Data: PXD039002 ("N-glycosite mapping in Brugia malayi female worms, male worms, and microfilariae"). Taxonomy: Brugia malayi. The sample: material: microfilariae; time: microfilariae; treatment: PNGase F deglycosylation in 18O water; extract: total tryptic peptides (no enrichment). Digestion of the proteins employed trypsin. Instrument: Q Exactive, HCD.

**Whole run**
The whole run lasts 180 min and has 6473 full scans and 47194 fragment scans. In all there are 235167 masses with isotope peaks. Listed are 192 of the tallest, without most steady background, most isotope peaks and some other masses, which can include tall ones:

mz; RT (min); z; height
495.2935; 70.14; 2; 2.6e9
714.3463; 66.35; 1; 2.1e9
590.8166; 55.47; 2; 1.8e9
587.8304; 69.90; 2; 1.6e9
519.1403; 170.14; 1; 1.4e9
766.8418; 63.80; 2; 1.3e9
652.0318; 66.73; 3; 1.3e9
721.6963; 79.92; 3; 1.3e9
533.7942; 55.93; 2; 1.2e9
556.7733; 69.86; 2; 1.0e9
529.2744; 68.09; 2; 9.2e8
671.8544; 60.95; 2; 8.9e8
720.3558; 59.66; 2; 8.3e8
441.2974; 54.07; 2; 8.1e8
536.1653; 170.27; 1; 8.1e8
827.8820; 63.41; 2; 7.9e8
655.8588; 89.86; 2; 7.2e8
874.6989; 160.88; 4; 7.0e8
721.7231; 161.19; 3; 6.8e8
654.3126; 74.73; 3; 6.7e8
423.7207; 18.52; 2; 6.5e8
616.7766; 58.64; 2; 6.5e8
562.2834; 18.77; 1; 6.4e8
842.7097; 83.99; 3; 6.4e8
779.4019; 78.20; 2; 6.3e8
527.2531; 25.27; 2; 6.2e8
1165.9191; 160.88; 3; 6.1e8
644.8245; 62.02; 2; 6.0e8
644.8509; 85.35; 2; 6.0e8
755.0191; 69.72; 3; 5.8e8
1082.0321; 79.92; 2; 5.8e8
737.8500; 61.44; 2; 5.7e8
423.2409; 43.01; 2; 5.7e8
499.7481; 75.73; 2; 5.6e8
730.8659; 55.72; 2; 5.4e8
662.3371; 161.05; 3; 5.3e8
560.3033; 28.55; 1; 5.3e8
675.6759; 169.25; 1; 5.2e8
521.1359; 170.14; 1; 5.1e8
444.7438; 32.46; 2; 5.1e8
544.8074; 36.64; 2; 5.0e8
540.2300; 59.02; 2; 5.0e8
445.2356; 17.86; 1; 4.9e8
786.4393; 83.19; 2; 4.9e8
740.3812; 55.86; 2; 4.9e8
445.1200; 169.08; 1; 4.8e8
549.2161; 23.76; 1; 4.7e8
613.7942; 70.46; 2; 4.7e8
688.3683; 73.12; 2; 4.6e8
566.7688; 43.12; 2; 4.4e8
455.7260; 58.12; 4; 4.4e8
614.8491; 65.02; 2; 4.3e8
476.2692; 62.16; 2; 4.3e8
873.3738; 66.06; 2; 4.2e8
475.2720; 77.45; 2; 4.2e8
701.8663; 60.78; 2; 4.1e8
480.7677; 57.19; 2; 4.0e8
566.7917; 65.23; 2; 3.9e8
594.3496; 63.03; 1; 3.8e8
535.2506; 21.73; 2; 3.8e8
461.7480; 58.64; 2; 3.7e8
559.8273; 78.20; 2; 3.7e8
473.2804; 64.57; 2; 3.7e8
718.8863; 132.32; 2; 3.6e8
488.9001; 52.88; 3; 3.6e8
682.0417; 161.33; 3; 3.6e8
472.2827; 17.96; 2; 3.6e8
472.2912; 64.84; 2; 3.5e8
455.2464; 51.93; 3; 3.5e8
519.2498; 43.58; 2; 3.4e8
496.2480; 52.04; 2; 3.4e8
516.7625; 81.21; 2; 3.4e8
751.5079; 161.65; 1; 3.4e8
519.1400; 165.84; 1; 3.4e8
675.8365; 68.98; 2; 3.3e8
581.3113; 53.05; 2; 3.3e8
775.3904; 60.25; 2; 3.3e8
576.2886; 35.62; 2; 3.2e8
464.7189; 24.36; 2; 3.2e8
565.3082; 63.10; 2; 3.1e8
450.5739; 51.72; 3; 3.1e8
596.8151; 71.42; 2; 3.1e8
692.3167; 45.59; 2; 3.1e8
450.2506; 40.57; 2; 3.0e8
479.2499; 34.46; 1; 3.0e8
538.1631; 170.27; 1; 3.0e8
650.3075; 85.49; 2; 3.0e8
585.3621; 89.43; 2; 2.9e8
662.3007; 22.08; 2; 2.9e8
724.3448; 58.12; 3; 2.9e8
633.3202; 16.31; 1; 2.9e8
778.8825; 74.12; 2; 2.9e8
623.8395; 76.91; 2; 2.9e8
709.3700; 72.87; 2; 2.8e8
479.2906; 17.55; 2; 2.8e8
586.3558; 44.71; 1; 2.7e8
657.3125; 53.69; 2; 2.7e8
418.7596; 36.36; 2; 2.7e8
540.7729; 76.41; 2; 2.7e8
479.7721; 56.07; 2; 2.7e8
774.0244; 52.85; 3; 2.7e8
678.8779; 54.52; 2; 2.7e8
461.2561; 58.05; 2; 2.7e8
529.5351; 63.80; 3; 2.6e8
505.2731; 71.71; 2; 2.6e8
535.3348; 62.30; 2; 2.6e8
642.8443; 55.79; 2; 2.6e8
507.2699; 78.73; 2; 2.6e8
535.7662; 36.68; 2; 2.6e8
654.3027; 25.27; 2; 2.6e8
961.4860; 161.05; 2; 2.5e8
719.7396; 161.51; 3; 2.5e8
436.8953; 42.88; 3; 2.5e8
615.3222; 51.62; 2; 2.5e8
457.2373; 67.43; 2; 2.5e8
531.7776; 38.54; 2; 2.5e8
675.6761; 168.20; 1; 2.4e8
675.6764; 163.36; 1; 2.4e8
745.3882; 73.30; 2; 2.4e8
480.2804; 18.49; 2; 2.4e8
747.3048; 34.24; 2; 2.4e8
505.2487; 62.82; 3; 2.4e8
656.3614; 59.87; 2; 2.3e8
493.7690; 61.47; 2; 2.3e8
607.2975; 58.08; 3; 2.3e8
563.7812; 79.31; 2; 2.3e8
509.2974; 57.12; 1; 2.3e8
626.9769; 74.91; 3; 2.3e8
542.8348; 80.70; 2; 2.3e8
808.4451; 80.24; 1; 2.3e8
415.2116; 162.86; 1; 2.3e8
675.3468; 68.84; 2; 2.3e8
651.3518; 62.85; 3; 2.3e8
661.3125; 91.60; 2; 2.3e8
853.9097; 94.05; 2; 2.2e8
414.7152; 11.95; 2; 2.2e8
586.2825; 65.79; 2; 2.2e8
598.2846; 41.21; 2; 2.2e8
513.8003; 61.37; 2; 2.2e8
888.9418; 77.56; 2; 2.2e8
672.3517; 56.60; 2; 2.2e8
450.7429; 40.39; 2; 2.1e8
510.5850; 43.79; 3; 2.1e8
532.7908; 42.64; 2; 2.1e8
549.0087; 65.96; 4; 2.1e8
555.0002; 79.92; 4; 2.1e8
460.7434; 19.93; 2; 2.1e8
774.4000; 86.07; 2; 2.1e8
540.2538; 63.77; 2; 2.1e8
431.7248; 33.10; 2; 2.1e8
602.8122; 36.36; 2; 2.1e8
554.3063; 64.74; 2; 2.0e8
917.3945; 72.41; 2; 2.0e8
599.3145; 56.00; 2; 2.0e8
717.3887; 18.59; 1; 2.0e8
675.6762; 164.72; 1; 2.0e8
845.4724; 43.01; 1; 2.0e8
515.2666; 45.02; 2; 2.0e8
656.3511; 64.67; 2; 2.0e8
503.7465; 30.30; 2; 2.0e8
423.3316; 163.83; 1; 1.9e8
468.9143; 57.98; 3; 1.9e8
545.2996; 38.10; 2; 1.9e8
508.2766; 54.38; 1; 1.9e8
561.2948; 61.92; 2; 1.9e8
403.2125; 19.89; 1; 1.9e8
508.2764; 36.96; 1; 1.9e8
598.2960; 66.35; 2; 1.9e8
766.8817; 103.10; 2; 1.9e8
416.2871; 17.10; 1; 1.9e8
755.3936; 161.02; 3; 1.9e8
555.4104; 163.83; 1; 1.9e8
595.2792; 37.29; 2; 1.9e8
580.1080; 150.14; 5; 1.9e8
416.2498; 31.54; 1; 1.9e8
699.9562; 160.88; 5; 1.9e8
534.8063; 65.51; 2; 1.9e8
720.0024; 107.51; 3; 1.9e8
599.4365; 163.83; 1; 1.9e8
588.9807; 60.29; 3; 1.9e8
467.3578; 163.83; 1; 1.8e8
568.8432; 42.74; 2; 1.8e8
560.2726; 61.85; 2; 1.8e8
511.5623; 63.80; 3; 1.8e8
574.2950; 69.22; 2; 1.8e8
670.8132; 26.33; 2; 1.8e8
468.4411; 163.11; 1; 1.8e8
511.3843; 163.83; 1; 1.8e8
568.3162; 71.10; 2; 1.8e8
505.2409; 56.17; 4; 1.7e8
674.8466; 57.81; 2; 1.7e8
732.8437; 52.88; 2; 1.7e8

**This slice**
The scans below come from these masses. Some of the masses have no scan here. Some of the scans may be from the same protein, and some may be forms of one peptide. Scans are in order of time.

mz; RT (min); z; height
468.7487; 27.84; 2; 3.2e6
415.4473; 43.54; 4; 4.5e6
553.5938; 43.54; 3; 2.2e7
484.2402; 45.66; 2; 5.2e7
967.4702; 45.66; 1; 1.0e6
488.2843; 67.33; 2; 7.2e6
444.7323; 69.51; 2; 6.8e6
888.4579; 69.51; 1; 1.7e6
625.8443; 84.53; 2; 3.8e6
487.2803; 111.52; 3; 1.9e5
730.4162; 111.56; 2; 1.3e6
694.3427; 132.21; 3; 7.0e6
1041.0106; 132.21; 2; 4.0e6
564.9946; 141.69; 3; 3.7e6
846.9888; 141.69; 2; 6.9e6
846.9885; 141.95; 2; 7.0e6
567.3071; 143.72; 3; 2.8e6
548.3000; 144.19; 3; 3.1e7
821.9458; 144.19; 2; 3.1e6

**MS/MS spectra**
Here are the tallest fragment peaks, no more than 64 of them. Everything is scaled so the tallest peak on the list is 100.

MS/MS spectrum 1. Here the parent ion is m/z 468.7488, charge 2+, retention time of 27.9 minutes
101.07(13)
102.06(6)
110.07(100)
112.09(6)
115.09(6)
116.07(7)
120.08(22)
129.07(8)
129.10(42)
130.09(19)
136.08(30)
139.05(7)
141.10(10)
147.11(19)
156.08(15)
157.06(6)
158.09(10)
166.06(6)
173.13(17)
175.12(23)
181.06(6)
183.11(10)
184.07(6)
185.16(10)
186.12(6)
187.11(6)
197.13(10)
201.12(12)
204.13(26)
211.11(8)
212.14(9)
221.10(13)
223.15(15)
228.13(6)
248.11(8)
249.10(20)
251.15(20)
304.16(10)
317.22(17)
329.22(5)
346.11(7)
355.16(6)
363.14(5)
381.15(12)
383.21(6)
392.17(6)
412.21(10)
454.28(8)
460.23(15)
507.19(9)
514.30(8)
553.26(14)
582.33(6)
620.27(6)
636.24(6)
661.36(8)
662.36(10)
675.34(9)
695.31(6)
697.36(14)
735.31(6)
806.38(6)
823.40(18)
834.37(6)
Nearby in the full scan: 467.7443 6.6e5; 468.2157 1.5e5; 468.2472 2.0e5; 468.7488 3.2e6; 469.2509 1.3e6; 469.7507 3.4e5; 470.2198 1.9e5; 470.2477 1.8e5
Peak assignments: no ion series assigned
Matches: no confident match

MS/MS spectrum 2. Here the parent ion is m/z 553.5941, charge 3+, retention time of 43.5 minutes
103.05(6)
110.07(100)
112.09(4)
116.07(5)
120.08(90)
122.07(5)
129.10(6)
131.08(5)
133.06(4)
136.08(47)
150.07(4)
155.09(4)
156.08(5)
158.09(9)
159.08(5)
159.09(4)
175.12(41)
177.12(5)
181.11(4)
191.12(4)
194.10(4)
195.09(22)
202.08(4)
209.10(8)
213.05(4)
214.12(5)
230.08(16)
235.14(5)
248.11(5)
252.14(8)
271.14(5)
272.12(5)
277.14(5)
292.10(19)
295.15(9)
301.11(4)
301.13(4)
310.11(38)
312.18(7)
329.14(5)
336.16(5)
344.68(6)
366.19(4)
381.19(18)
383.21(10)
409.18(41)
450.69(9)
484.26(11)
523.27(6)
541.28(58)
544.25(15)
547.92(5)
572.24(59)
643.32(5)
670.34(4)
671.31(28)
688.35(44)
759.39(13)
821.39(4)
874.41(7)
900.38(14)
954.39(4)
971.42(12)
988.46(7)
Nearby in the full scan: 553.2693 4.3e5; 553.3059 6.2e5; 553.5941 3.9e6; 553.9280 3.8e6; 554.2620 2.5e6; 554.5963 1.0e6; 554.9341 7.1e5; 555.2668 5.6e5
Peak assignments: {"175.12": "y1", "312.18": "y2", "383.21": "y3", "484.26": "y4", "541.28": "y5", "271.14": "y5²⁺", "688.35": "y6", "344.68": "y6²⁺", "759.39": "y7", "874.41": "y8", "988.46": "y9", "195.09": "b2", "310.11": "b3", "409.18": "b4", "572.24": "b5", "671.31": "b6", "336.16": "b6²⁺", "900.38": "b8", "450.69": "b8²⁺", "971.42": "b9", "158.09": "y1-NH3", "295.15": "y2-NH3", "366.19": "y3-NH3", "523.27": "y5-H2O", "670.34": "y6-H2O", "292.10": "b3-H2O", "954.39": "b9-NH3", "381.19": "a4", "544.25": "a5", "643.32": "a6", "547.92": "p-NH3³⁺", "131.08": "internal GT-CO", "159.08": "internal GT", "181.11": "internal AH-CO", "202.08": "internal ND-CO", "209.10": "internal AH", "214.12": "internal VN", "230.08": "internal ND", "272.12": "internal GDV", "301.11": "internal NDA", "329.14": "internal VND", "110.07": "immonium H", "112.09": "immonium R-NH3", "120.08": "immonium F", "136.08": "immonium Y"}
Matches:
1) HGDVYVNDAFGTAHR | 99%
Source protein: Phosphoglycerate kinase (bma-pgk-1, A0A0H5S3P5)

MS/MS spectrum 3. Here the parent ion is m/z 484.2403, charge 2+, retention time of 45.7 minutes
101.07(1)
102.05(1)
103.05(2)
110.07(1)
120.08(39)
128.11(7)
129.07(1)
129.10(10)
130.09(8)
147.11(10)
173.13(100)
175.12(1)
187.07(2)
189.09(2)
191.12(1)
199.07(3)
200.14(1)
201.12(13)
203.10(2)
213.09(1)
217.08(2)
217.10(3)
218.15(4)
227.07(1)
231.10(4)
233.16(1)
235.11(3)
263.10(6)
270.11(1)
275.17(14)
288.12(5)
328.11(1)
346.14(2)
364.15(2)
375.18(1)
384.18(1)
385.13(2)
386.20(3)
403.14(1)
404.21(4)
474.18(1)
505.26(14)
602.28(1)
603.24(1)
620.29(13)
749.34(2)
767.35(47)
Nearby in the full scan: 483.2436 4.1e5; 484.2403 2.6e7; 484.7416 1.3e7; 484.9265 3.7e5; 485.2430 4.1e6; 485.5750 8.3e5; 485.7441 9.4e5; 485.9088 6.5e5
Peak assignments: {"147.11": "y1", "218.15": "y2", "275.17": "y3", "404.21": "y4", "505.26": "y5", "620.29": "y6", "767.35": "y7", "384.18": "y7²⁺", "201.12": "b2", "129.10": "y1-H2O", "130.09": "y1-NH3", "200.14": "y2-H2O", "386.20": "y4-H2O", "602.28": "y6-H2O", "749.34": "y7-H2O", "375.18": "y7-H2O²⁺", "173.13": "a2", "101.07": "internal GA-CO", "129.07": "internal GA", "187.07": "internal EG", "189.09": "internal DT-CO", "199.07": "internal DT-H2O", "203.10": "internal TE-CO", "213.09": "internal TE-H2O", "217.08": "internal DT", "231.10": "internal TE", "235.11": "internal FD-CO", "263.10": "internal FD", "270.11": "internal TEG-H2O", "288.12": "internal TEG", "346.14": "internal FDT-H2O", "364.15": "internal FDT", "403.14": "internal DTEG", "102.05": "immonium E", "120.08": "immonium F"}
Matches:
1) SLFDTEGAK | 99%
Source protein: Phosphoglycerate kinase (bma-pgk-1, A0A0H5S3P5)

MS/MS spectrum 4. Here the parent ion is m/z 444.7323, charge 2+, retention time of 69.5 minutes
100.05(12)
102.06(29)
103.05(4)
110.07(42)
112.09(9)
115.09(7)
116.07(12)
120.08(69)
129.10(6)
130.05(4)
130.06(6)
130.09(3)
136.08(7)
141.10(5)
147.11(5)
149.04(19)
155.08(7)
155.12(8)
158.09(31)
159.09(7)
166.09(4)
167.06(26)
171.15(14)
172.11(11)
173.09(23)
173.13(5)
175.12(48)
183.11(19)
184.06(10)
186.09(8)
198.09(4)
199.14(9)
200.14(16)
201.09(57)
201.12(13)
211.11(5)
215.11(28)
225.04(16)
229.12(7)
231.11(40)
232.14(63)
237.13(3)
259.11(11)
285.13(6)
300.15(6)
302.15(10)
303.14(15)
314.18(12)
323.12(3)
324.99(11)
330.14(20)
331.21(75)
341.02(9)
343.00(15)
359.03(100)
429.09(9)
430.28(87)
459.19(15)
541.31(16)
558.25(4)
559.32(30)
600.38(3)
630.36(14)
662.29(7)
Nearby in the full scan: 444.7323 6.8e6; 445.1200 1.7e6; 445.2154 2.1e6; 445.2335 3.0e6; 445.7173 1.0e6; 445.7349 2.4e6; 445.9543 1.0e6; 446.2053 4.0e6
Peak assignments: {"175.12": "y1", "232.14": "y2", "331.21": "y3", "430.28": "y4", "559.32": "y5", "630.36": "y6", "259.11": "b2", "330.14": "b3", "459.19": "b4", "558.25": "b5", "158.09": "y1-NH3", "215.11": "y2-NH3", "314.18": "y3-NH3", "541.31": "y5-H2O", "231.11": "a2", "302.15": "a3", "171.15": "internal VV-CO", "173.09": "internal AE-CO", "199.14": "internal VV", "201.09": "internal AE", "201.12": "internal EV-CO", "211.11": "internal EV-H2O", "229.12": "internal EV", "300.15": "internal AEV", "102.06": "immonium E", "112.09": "immonium R-NH3", "120.08": "immonium F"}
Matches:
1) (pyro)-QFAEVVGR | 99%
Source protein: Phosphoglycerate kinase (bma-pgk-1, A0A0H5S3P5)

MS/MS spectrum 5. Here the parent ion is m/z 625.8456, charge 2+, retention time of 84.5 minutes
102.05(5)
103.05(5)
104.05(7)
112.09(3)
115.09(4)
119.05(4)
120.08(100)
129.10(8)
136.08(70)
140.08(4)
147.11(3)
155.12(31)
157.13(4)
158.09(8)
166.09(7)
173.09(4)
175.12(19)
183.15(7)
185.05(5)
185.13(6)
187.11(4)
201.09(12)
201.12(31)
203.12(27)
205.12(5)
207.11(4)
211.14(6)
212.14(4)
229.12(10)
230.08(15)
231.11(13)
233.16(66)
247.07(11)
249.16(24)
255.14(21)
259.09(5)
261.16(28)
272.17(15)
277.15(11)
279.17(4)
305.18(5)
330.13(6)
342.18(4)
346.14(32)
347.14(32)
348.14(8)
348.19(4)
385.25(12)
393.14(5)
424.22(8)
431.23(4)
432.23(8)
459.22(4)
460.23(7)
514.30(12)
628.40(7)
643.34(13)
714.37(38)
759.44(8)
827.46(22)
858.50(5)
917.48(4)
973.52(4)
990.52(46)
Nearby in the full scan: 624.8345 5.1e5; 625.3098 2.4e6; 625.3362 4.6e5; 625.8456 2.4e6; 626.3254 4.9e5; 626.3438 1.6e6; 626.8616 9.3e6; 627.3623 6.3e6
Peak assignments: {"175.12": "y1", "272.17": "y2", "385.25": "y3", "514.30": "y4", "643.34": "y5", "714.37": "y6", "827.46": "y7", "990.52": "y8", "261.16": "b2", "424.22": "b3", "158.09": "y1-NH3", "255.14": "y2-NH3", "233.16": "a2", "157.13": "internal LA-CO", "173.09": "internal AE-CO", "183.15": "internal LP-CO", "185.13": "internal LA", "201.09": "internal AE", "211.14": "internal LP", "249.16": "internal IY-CO", "259.09": "internal EE", "277.15": "internal IY", "330.13": "internal AEE", "348.19": "internal YLA", "102.05": "immonium E", "112.09": "immonium R-NH3", "120.08": "immonium F", "136.08": "immonium Y"}
Matches:
1) FIYLAEELPR | 99%
Source protein: Bm9063 (bma-abhd-12.2, A0A0K0JXZ1)

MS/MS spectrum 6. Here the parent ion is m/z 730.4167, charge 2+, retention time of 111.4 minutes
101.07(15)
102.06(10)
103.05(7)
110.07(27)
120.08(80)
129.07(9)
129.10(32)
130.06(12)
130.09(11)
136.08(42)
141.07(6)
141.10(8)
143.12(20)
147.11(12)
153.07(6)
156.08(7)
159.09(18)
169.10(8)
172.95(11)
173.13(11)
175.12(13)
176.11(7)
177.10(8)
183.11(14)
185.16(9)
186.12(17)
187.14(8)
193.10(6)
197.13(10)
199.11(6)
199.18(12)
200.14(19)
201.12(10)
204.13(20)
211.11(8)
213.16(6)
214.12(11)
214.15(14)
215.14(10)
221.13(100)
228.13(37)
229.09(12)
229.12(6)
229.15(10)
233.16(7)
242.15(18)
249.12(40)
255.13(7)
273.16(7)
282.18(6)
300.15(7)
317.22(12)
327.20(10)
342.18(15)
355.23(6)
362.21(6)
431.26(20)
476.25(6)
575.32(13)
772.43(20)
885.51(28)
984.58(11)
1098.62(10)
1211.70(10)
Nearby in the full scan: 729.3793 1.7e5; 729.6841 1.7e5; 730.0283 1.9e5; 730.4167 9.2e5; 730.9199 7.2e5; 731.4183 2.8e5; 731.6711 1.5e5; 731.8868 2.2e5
Peak assignments: {"147.11": "y1", "204.13": "y2", "317.22": "y3", "431.26": "y4", "772.43": "y7", "885.51": "y8", "984.58": "y9", "1098.62": "y10", "1211.70": "y11", "249.12": "b2", "362.21": "b3", "476.25": "b4", "575.32": "b5", "129.10": "y1-H2O", "130.09": "y1-NH3", "186.12": "y2-H2O", "221.13": "a2", "185.16": "internal VI-CO", "200.14": "internal LN-CO", "213.16": "internal VI", "214.12": "internal NV", "228.13": "internal LN", "229.09": "internal NN", "327.20": "internal LNV", "342.18": "internal INN", "120.08": "immonium F"}
Matches:
1) TFLNVINNINIGK | 99%
Source protein: Phosphoglycerate kinase (bma-pgk-1, A0A0H5S3P5)

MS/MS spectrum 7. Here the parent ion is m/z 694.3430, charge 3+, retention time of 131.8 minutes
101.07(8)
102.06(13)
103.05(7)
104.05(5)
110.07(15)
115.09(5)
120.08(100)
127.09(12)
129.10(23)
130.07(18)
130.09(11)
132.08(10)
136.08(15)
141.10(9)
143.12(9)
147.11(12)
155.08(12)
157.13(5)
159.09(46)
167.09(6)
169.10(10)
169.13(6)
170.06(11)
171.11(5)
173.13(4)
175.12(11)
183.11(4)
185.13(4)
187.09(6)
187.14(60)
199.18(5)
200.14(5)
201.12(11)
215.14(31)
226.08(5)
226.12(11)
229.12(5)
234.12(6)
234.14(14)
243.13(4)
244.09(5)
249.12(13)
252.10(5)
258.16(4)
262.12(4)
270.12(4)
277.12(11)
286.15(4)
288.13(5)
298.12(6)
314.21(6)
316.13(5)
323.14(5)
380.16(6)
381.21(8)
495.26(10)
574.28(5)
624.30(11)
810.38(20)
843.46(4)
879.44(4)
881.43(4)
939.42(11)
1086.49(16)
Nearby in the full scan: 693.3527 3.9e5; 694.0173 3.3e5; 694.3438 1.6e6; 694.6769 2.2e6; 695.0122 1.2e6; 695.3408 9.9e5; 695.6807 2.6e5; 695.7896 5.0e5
Peak assignments: {"147.11": "y1", "234.14": "y2", "381.21": "y3", "495.26": "y4", "624.30": "y5", "810.38": "y6", "939.42": "y7", "1086.49": "y8", "215.14": "b2", "314.21": "b3", "129.10": "y1-H2O", "130.09": "y1-NH3", "879.44": "b9-NH3", "187.14": "a2", "127.09": "internal GP-CO", "141.10": "internal PA-CO", "155.08": "internal GP", "169.10": "internal PA", "226.08": "internal EN-H2O", "226.12": "internal GPA", "234.12": "internal NF-CO", "244.09": "internal EN", "249.12": "internal FE-CO", "258.16": "internal VW-CO", "262.12": "internal NF", "277.12": "internal FE", "286.15": "internal VW", "288.13": "internal EW-CO", "298.12": "internal EW-H2O", "316.13": "internal EW", "102.06": "immonium E", "120.08": "immonium F", "159.09": "immonium W"}
Matches:
1) TIVWNGPAGVFEWENFSK | 99%
Source protein: Phosphoglycerate kinase (bma-pgk-1, A0A0H5S3P5)

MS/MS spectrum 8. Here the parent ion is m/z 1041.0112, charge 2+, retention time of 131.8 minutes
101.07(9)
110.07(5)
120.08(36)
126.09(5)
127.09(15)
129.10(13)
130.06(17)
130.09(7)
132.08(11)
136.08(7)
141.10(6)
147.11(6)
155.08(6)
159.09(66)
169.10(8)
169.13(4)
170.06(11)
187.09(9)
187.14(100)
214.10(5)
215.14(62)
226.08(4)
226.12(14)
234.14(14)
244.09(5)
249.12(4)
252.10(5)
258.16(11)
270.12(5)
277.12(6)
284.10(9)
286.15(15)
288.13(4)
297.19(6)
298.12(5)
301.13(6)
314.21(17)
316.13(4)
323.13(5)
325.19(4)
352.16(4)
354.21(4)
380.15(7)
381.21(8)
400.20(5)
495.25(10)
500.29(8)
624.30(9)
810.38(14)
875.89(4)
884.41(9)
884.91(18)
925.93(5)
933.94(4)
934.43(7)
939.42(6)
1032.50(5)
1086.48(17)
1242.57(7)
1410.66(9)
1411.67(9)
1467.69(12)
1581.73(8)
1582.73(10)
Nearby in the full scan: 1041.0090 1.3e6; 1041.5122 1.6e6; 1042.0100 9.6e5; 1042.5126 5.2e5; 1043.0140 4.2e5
Same neutral mass as scan 7, in a different charge state and at about the same time. Shared peaks include scan 7's y1, y2, y3, y4, y5, y6, y7 and y8.
Peak assignments: {"147.11": "y1", "234.14": "y2", "381.21": "y3", "495.25": "y4", "624.30": "y5", "810.38": "y6", "939.42": "y7", "1086.48": "y8", "1242.57": "y10", "1410.66": "y12", "1467.69": "y13", "1581.73": "y14", "884.41": "y15²⁺", "933.94": "y16²⁺", "215.14": "b2", "314.21": "b3", "500.29": "b4", "129.10": "y1-H2O", "130.09": "y1-NH3", "875.89": "y15-NH3²⁺", "187.14": "a2", "1032.50": "p-NH3²⁺", "127.09": "internal GP-CO", "141.10": "internal PA-CO", "155.08": "internal GP", "169.10": "internal PA", "226.08": "internal EN-H2O", "226.12": "internal GPA", "244.09": "internal EN", "249.12": "internal FE-CO", "258.16": "internal VW-CO", "277.12": "internal FE", "286.15": "internal VW", "288.13": "internal EW-CO", "298.12": "internal EW-H2O", "301.13": "internal WN", "316.13": "internal EW", "325.19": "internal PAGV", "400.20": "internal VWN", "120.08": "immonium F", "159.09": "immonium W", "884.91": "y15²⁺ 13C", "934.43": "y16²⁺ 13C", "1582.73": "y14 13C"}
Matches:
1) TIVWNGPAGVFEWENFSK | 99%
Source protein: Phosphoglycerate kinase (bma-pgk-1, A0A0H5S3P5)

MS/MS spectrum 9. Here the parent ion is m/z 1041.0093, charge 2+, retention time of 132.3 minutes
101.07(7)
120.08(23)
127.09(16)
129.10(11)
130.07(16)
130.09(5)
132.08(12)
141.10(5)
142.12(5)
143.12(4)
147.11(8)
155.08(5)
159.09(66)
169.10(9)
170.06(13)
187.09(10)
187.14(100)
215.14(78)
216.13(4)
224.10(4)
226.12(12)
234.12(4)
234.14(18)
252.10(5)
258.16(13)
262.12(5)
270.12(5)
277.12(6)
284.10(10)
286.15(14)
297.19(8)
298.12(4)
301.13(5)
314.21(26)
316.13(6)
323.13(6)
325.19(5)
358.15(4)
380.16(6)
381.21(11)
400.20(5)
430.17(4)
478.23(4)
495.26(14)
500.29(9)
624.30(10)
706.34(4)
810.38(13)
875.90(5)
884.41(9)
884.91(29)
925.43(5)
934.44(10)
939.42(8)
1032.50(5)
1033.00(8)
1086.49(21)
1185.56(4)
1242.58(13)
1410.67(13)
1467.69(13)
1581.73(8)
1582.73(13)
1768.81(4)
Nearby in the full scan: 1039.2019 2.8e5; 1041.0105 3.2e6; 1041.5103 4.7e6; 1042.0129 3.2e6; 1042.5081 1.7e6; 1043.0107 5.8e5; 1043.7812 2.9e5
The same neutral mass as scan 7, at another charge. Shared peaks include scan 7's y1, y2, y3, y4, y5, y6, y7 and y8.
Peak assignments: {"147.11": "y1", "234.14": "y2", "381.21": "y3", "495.26": "y4", "624.30": "y5", "810.38": "y6", "939.42": "y7", "1086.49": "y8", "1185.56": "y9", "1242.58": "y10", "1410.67": "y12", "1467.69": "y13", "1581.73": "y14", "884.41": "y15²⁺", "215.14": "b2", "314.21": "b3", "500.29": "b4", "129.10": "y1-H2O", "130.09": "y1-NH3", "216.13": "y2-H2O", "478.23": "y4-NH3", "875.90": "y15-NH3²⁺", "925.43": "y16-NH3²⁺", "187.14": "a2", "1032.50": "p-NH3²⁺", "127.09": "internal GP-CO", "141.10": "internal PA-CO", "155.08": "internal GP", "169.10": "internal PA", "226.12": "internal GPA", "234.12": "internal NF-CO", "258.16": "internal VW-CO", "262.12": "internal NF", "277.12": "internal FE", "286.15": "internal VW", "298.12": "internal EW-H2O", "301.13": "internal WN", "316.13": "internal EW", "325.19": "internal PAGV", "358.15": "internal WNG", "400.20": "internal VWN", "430.17": "internal WEN", "120.08": "immonium F", "159.09": "immonium W", "1033.00": "p-NH3²⁺ 13C", "1582.73": "y14 13C"}
Matches:
1) TIVWNGPAGVFEWENFSK | 99%
Source protein: Phosphoglycerate kinase (bma-pgk-1, A0A0H5S3P5)

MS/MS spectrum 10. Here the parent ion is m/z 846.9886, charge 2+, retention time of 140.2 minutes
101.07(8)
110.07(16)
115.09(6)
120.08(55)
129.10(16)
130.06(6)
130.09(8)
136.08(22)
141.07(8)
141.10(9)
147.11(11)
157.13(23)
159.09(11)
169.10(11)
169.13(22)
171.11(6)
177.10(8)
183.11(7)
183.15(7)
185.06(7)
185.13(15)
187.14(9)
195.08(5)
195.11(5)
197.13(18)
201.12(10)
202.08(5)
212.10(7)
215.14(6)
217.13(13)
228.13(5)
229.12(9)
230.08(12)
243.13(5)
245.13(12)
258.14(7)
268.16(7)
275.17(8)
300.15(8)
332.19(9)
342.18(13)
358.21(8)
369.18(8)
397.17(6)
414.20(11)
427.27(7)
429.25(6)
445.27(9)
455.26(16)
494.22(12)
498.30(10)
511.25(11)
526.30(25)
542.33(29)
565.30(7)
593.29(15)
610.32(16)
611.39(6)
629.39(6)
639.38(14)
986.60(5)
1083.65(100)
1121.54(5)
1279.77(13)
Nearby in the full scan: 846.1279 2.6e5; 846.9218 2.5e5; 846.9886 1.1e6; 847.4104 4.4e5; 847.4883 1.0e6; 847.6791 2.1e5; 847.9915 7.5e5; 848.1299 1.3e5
Peak assignments: {"147.11": "y1", "275.17": "y3", "332.19": "y4", "445.27": "y5", "629.39": "y7", "986.60": "y10", "1083.65": "y11", "542.33": "y11²⁺", "1279.77": "y13", "185.13": "b2", "300.15": "b3", "414.20": "b4", "511.25": "b5", "610.32": "b6", "129.10": "y1-H2O", "130.09": "y1-NH3", "201.12": "y2-NH3", "258.14": "y3-NH3", "397.17": "b4-NH3", "494.22": "b5-NH3", "593.29": "b6-NH3", "157.13": "a2", "169.13": "internal PV-CO", "171.11": "internal LG", "195.11": "internal PP", "197.13": "internal PV", "202.08": "internal DN-CO", "212.10": "internal NP", "217.13": "internal PF-CO", "228.13": "internal LGG", "229.12": "internal LD", "230.08": "internal DN", "245.13": "internal PF", "342.18": "internal PPF", "358.21": "internal PFL", "429.25": "internal PFLA", "455.26": "internal PPFL", "526.30": "internal PPFLA", "639.38": "internal PPFLAI", "120.08": "immonium F"}
Matches:
1) ALDNPVPPFLAILGGAK | 99%
Source protein: Phosphoglycerate kinase (bma-pgk-1, A0A0H5S3P5)

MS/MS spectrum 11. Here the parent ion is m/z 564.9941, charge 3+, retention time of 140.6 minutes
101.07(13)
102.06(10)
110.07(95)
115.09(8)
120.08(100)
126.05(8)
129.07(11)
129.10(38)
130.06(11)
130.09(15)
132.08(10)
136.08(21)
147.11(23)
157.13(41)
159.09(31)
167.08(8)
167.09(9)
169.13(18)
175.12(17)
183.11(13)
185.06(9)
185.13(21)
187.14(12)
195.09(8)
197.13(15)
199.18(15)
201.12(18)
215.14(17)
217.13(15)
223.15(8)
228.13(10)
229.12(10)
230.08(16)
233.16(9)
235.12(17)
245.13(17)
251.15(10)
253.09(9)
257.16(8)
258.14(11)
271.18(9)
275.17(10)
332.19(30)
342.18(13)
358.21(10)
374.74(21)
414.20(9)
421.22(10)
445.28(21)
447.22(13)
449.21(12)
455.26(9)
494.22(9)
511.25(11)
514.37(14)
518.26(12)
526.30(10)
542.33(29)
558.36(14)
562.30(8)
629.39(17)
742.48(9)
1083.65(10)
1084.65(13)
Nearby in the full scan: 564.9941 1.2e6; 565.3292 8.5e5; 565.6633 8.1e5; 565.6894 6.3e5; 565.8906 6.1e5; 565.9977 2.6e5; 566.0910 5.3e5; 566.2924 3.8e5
The same neutral mass as scan 10, at another charge and at about the same time. Recurring here: scan 10's b5, y1, y3, y4, y5, y7, y11 and y11²⁺.
Peak assignments: {"147.11": "y1", "275.17": "y3", "332.19": "y4", "445.28": "y5", "558.36": "y6", "629.39": "y7", "742.48": "y8", "1083.65": "y11", "542.33": "y11²⁺", "185.13": "b2", "414.20": "b4", "511.25": "b5", "129.10": "y1-H2O", "130.09": "y1-NH3", "201.12": "y2-NH3", "257.16": "y3-H2O", "258.14": "y3-NH3", "494.22": "b5-NH3", "157.13": "a2", "228.13": "internal LGG", "342.18": "internal PPF", "358.21": "internal PFL", "455.26": "internal PPFL", "526.30": "internal PPFLA", "120.08": "immonium F", "1084.65": "y11 13C"}
Matches:
1) ALDNPVPPFLAILGGAK | 99%
Source protein: Phosphoglycerate kinase (bma-pgk-1, A0A0H5S3P5)

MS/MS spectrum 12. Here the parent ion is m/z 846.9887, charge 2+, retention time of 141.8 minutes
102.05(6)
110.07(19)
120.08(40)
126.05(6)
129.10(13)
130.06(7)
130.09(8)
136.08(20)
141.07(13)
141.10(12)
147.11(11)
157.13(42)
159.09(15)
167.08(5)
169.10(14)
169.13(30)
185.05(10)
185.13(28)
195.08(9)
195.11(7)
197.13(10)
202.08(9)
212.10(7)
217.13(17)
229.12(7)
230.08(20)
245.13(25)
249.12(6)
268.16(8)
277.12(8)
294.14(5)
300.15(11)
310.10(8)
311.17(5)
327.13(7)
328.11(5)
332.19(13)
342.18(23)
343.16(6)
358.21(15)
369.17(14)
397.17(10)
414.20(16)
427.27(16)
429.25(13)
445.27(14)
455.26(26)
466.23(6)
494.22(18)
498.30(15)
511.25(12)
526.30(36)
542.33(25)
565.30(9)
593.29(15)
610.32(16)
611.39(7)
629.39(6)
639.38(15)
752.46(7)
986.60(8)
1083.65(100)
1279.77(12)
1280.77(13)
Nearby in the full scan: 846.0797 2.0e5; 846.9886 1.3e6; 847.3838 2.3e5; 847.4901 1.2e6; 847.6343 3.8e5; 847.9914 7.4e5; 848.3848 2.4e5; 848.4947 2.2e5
The same precursor as scan 10, but 2 min later. Recurring here: scan 10's y1, y4, y5, y7, y10, y11, y11²⁺ and y13.
Peak assignments: {"147.11": "y1", "332.19": "y4", "445.27": "y5", "629.39": "y7", "986.60": "y10", "1083.65": "y11", "542.33": "y11²⁺", "1279.77": "y13", "185.13": "b2", "300.15": "b3", "414.20": "b4", "511.25": "b5", "610.32": "b6", "129.10": "y1-H2O", "130.09": "y1-NH3", "397.17": "b4-NH3", "494.22": "b5-NH3", "593.29": "b6-NH3", "157.13": "a2", "169.13": "internal PV-CO", "195.11": "internal PP", "197.13": "internal PV", "202.08": "internal DN-CO", "212.10": "internal NP", "217.13": "internal PF-CO", "229.12": "internal LD", "230.08": "internal DN", "245.13": "internal PF", "311.17": "internal NPV", "327.13": "internal DNP", "342.18": "internal PPF", "343.16": "internal LDN", "358.21": "internal PFL", "429.25": "internal PFLA", "455.26": "internal PPFL", "526.30": "internal PPFLA", "639.38": "internal PPFLAI", "120.08": "immonium F", "1280.77": "y13 13C"}
Matches:
1) ALDNPVPPFLAILGGAK | 99%
Source protein: Phosphoglycerate kinase (bma-pgk-1, A0A0H5S3P5)

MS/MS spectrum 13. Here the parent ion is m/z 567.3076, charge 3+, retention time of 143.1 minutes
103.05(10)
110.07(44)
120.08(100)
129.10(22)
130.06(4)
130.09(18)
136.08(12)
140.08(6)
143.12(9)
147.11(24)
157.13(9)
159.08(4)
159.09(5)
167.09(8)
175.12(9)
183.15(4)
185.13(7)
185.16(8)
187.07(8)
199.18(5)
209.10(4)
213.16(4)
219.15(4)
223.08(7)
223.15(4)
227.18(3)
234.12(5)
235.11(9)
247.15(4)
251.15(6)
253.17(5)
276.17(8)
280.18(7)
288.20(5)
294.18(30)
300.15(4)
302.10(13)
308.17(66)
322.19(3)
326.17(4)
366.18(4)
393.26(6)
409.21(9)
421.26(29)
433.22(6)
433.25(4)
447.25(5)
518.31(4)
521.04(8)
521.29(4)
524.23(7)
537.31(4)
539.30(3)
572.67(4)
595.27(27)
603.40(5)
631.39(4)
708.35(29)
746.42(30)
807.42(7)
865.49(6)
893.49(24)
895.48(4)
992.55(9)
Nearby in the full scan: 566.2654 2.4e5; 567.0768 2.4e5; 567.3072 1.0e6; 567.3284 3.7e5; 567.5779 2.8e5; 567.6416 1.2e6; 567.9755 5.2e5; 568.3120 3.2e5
Peak assignments: {"147.11": "y1", "294.18": "y2", "409.21": "y3", "524.23": "y4", "595.27": "y5", "708.35": "y6", "807.42": "y7", "308.17": "b2", "421.26": "b3", "518.31": "b4", "631.39": "b5", "746.42": "b6", "893.49": "b7", "447.25": "b7²⁺", "992.55": "b8", "129.10": "y1-H2O", "130.09": "y1-NH3", "276.17": "y2-H2O", "280.18": "a2", "393.26": "a3", "603.40": "a5", "865.49": "a7", "157.13": "internal IA-CO", "159.08": "internal AD-CO", "185.13": "internal IA", "185.16": "internal VI-CO", "187.07": "internal AD", "213.16": "internal VI", "300.15": "internal IAD", "302.10": "internal ADD", "326.17": "internal PID", "110.07": "immonium H", "120.08": "immonium F"}
Matches:
1) IH(cam)LPIDFVIADDFK | 50%
2) (cam)-IHLPIDFVIADDFK | 25%
Localization is not certain.
Source protein: Phosphoglycerate kinase (bma-pgk-1, A0A0H5S3P5), if the peptide is right

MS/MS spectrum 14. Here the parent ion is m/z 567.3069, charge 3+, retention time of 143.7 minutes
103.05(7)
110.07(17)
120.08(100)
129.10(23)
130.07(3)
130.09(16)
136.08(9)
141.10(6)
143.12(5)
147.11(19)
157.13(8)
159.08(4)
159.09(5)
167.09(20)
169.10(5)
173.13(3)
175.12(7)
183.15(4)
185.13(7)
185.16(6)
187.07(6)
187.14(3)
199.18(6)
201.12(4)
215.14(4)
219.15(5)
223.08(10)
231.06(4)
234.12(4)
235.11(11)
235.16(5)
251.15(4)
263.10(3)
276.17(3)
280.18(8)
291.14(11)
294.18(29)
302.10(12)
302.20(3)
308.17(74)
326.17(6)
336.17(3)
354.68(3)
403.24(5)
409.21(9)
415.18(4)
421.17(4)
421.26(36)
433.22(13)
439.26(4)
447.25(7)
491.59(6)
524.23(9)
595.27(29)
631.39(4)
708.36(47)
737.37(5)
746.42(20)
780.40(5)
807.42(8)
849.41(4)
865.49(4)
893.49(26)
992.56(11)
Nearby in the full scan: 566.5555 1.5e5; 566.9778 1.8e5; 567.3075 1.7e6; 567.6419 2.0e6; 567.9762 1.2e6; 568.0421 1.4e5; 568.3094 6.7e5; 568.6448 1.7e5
Peak assignments: {"147.11": "y1", "294.18": "y2", "409.21": "y3", "524.23": "y4", "595.27": "y5", "708.36": "y6", "354.68": "y6²⁺", "807.42": "y7", "308.17": "b2", "421.26": "b3", "631.39": "b5", "746.42": "b6", "893.49": "b7", "447.25": "b7²⁺", "992.56": "b8", "129.10": "y1-H2O", "130.09": "y1-NH3", "276.17": "y2-H2O", "403.24": "b3-H2O", "280.18": "a2", "865.49": "a7", "157.13": "internal IA-CO", "159.08": "internal AD-CO", "185.13": "internal IA", "187.07": "internal AD", "231.06": "internal DD", "235.11": "internal DF-CO", "263.10": "internal DF", "302.10": "internal ADD", "326.17": "internal PID", "415.18": "internal IADD", "439.26": "internal LPID", "110.07": "immonium H", "120.08": "immonium F"}
Matches:
1) IH(cam)LPIDFVIADDFK | 60%
2) (cam)-IHLPIDFVIADDFK | 10%
Localization is not certain.
Source protein: Phosphoglycerate kinase (bma-pgk-1, A0A0H5S3P5), if the peptide is right

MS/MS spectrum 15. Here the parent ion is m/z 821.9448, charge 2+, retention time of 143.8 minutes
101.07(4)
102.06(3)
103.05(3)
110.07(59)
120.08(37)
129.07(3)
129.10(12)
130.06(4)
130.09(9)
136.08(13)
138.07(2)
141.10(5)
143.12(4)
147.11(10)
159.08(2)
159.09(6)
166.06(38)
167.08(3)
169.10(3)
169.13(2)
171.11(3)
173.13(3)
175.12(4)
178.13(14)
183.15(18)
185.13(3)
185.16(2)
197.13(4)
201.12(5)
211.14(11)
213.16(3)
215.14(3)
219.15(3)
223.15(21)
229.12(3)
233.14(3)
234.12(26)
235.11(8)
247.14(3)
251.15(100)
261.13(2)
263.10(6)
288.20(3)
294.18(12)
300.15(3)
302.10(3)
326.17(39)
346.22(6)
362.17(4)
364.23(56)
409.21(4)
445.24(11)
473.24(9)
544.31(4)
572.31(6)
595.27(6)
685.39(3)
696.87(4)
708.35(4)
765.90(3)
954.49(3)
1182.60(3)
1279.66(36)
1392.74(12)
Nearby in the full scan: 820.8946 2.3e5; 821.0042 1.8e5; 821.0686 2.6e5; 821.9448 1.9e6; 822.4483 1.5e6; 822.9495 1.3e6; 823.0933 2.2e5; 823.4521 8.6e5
Peak assignments: {"147.11": "y1", "294.18": "y2", "409.21": "y3", "595.27": "y5", "708.35": "y6", "954.49": "y8", "1182.60": "y10", "1279.66": "y11", "1392.74": "y12", "696.87": "y12²⁺", "251.15": "b2", "364.23": "b3", "129.10": "y1-H2O", "130.09": "y1-NH3", "233.14": "b2-H2O", "346.22": "b3-H2O", "223.15": "a2", "183.15": "internal LP-CO", "185.13": "internal IA", "185.16": "internal VI-CO", "201.12": "internal ID-CO", "211.14": "internal LP", "213.16": "internal VI", "219.15": "internal FV-CO", "229.12": "internal ID", "235.11": "internal DF-CO", "247.14": "internal FV", "263.10": "internal DF", "300.15": "internal IAD", "302.10": "internal ADD", "326.17": "internal PID", "362.17": "internal DFV", "473.24": "internal PIDF", "572.31": "internal PIDFV", "685.39": "internal PIDFVI", "110.07": "immonium H", "120.08": "immonium F"}
Matches:
1) IHLPIDFVIADDFK | 99%
Source protein: Phosphoglycerate kinase (bma-pgk-1, A0A0H5S3P5)

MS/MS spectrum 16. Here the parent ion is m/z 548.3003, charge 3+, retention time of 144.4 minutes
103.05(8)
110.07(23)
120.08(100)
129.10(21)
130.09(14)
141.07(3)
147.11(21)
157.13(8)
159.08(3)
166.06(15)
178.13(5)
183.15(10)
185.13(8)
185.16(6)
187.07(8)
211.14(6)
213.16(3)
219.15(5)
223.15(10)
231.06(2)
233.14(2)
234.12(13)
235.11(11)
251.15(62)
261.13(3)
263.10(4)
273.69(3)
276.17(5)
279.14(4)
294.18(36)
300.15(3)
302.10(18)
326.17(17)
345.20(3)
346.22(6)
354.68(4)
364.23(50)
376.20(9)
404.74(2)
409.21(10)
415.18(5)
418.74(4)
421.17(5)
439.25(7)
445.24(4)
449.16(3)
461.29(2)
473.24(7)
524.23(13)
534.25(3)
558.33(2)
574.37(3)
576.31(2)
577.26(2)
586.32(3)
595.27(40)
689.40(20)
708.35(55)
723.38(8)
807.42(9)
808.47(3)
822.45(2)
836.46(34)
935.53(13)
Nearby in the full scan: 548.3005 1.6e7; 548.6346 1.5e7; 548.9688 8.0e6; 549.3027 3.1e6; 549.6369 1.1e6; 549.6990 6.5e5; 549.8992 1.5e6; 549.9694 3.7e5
Same neutral mass as scan 15, in a different charge state. Recurring here: that scan's b2, b3, y1, y2, y3, y5 and y6.
Peak assignments: {"147.11": "y1", "294.18": "y2", "409.21": "y3", "524.23": "y4", "595.27": "y5", "708.35": "y6", "354.68": "y6²⁺", "807.42": "y7", "251.15": "b2", "364.23": "b3", "461.29": "b4", "574.37": "b5", "689.40": "b6", "345.20": "b6²⁺", "836.46": "b7", "418.74": "b7²⁺", "935.53": "b8", "129.10": "y1-H2O", "130.09": "y1-NH3", "276.17": "y2-H2O", "577.26": "y5-H2O", "233.14": "b2-H2O", "346.22": "b3-H2O", "223.15": "a2", "808.47": "a7", "157.13": "internal IA-CO", "159.08": "internal AD-CO", "183.15": "internal LP-CO", "185.13": "internal IA", "185.16": "internal VI-CO", "187.07": "internal AD", "211.14": "internal LP", "213.16": "internal VI", "231.06": "internal DD", "235.11": "internal DF-CO", "263.10": "internal DF", "300.15": "internal IAD", "302.10": "internal ADD", "326.17": "internal PID", "415.18": "internal IADD", "439.25": "internal LPID", "449.16": "internal ADDF", "473.24": "internal PIDF", "110.07": "immonium H", "120.08": "immonium F"}
Matches:
1) IHLPIDFVIADDFK | 99%
Source protein: Phosphoglycerate kinase (bma-pgk-1, A0A0H5S3P5)

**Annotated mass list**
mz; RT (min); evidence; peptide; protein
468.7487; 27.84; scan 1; not assigned; -
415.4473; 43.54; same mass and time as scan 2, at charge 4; HGDVYVNDAFGTAHR; bma-pgk-1
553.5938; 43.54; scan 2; HGDVYVNDAFGTAHR; bma-pgk-1
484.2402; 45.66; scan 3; SLFDTEGAK; bma-pgk-1
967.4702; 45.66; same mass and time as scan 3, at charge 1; SLFDTEGAK; bma-pgk-1
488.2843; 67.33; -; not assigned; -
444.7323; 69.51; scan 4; (pyro)-QFAEVVGR; bma-pgk-1
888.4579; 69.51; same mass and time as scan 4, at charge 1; (pyro)-QFAEVVGR; bma-pgk-1
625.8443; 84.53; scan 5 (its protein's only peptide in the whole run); FIYLAEELPR; bma-abhd-12.2 (rests on one peptide)
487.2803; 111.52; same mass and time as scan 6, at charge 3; TFLNVINNINIGK; bma-pgk-1
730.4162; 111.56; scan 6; TFLNVINNINIGK; bma-pgk-1
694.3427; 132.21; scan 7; TIVWNGPAGVFEWENFSK; bma-pgk-1
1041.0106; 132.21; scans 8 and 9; TIVWNGPAGVFEWENFSK; bma-pgk-1
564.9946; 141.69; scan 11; ALDNPVPPFLAILGGAK; bma-pgk-1
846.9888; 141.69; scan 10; ALDNPVPPFLAILGGAK; bma-pgk-1
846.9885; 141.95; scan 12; ALDNPVPPFLAILGGAK; bma-pgk-1
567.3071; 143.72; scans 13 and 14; IH(cam)LPIDFVIADDFK (uncertain); bma-pgk-1, if the peptide is right
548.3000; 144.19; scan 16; IHLPIDFVIADDFK; bma-pgk-1
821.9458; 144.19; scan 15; IHLPIDFVIADDFK; bma-pgk-1

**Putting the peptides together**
- Scans 2, 3, 4, 6, 7, 8, 9, 10, 11, 12, 15 and 16: 7 peptides of Phosphoglycerate kinase (bma-pgk-1, A0A0H5S3P5). These scans cover residues 155-169, 198-214, 241-262, 278-291, 321-328 and 331-348 of its 415 residues. Scans 13 and 14 may belong here too.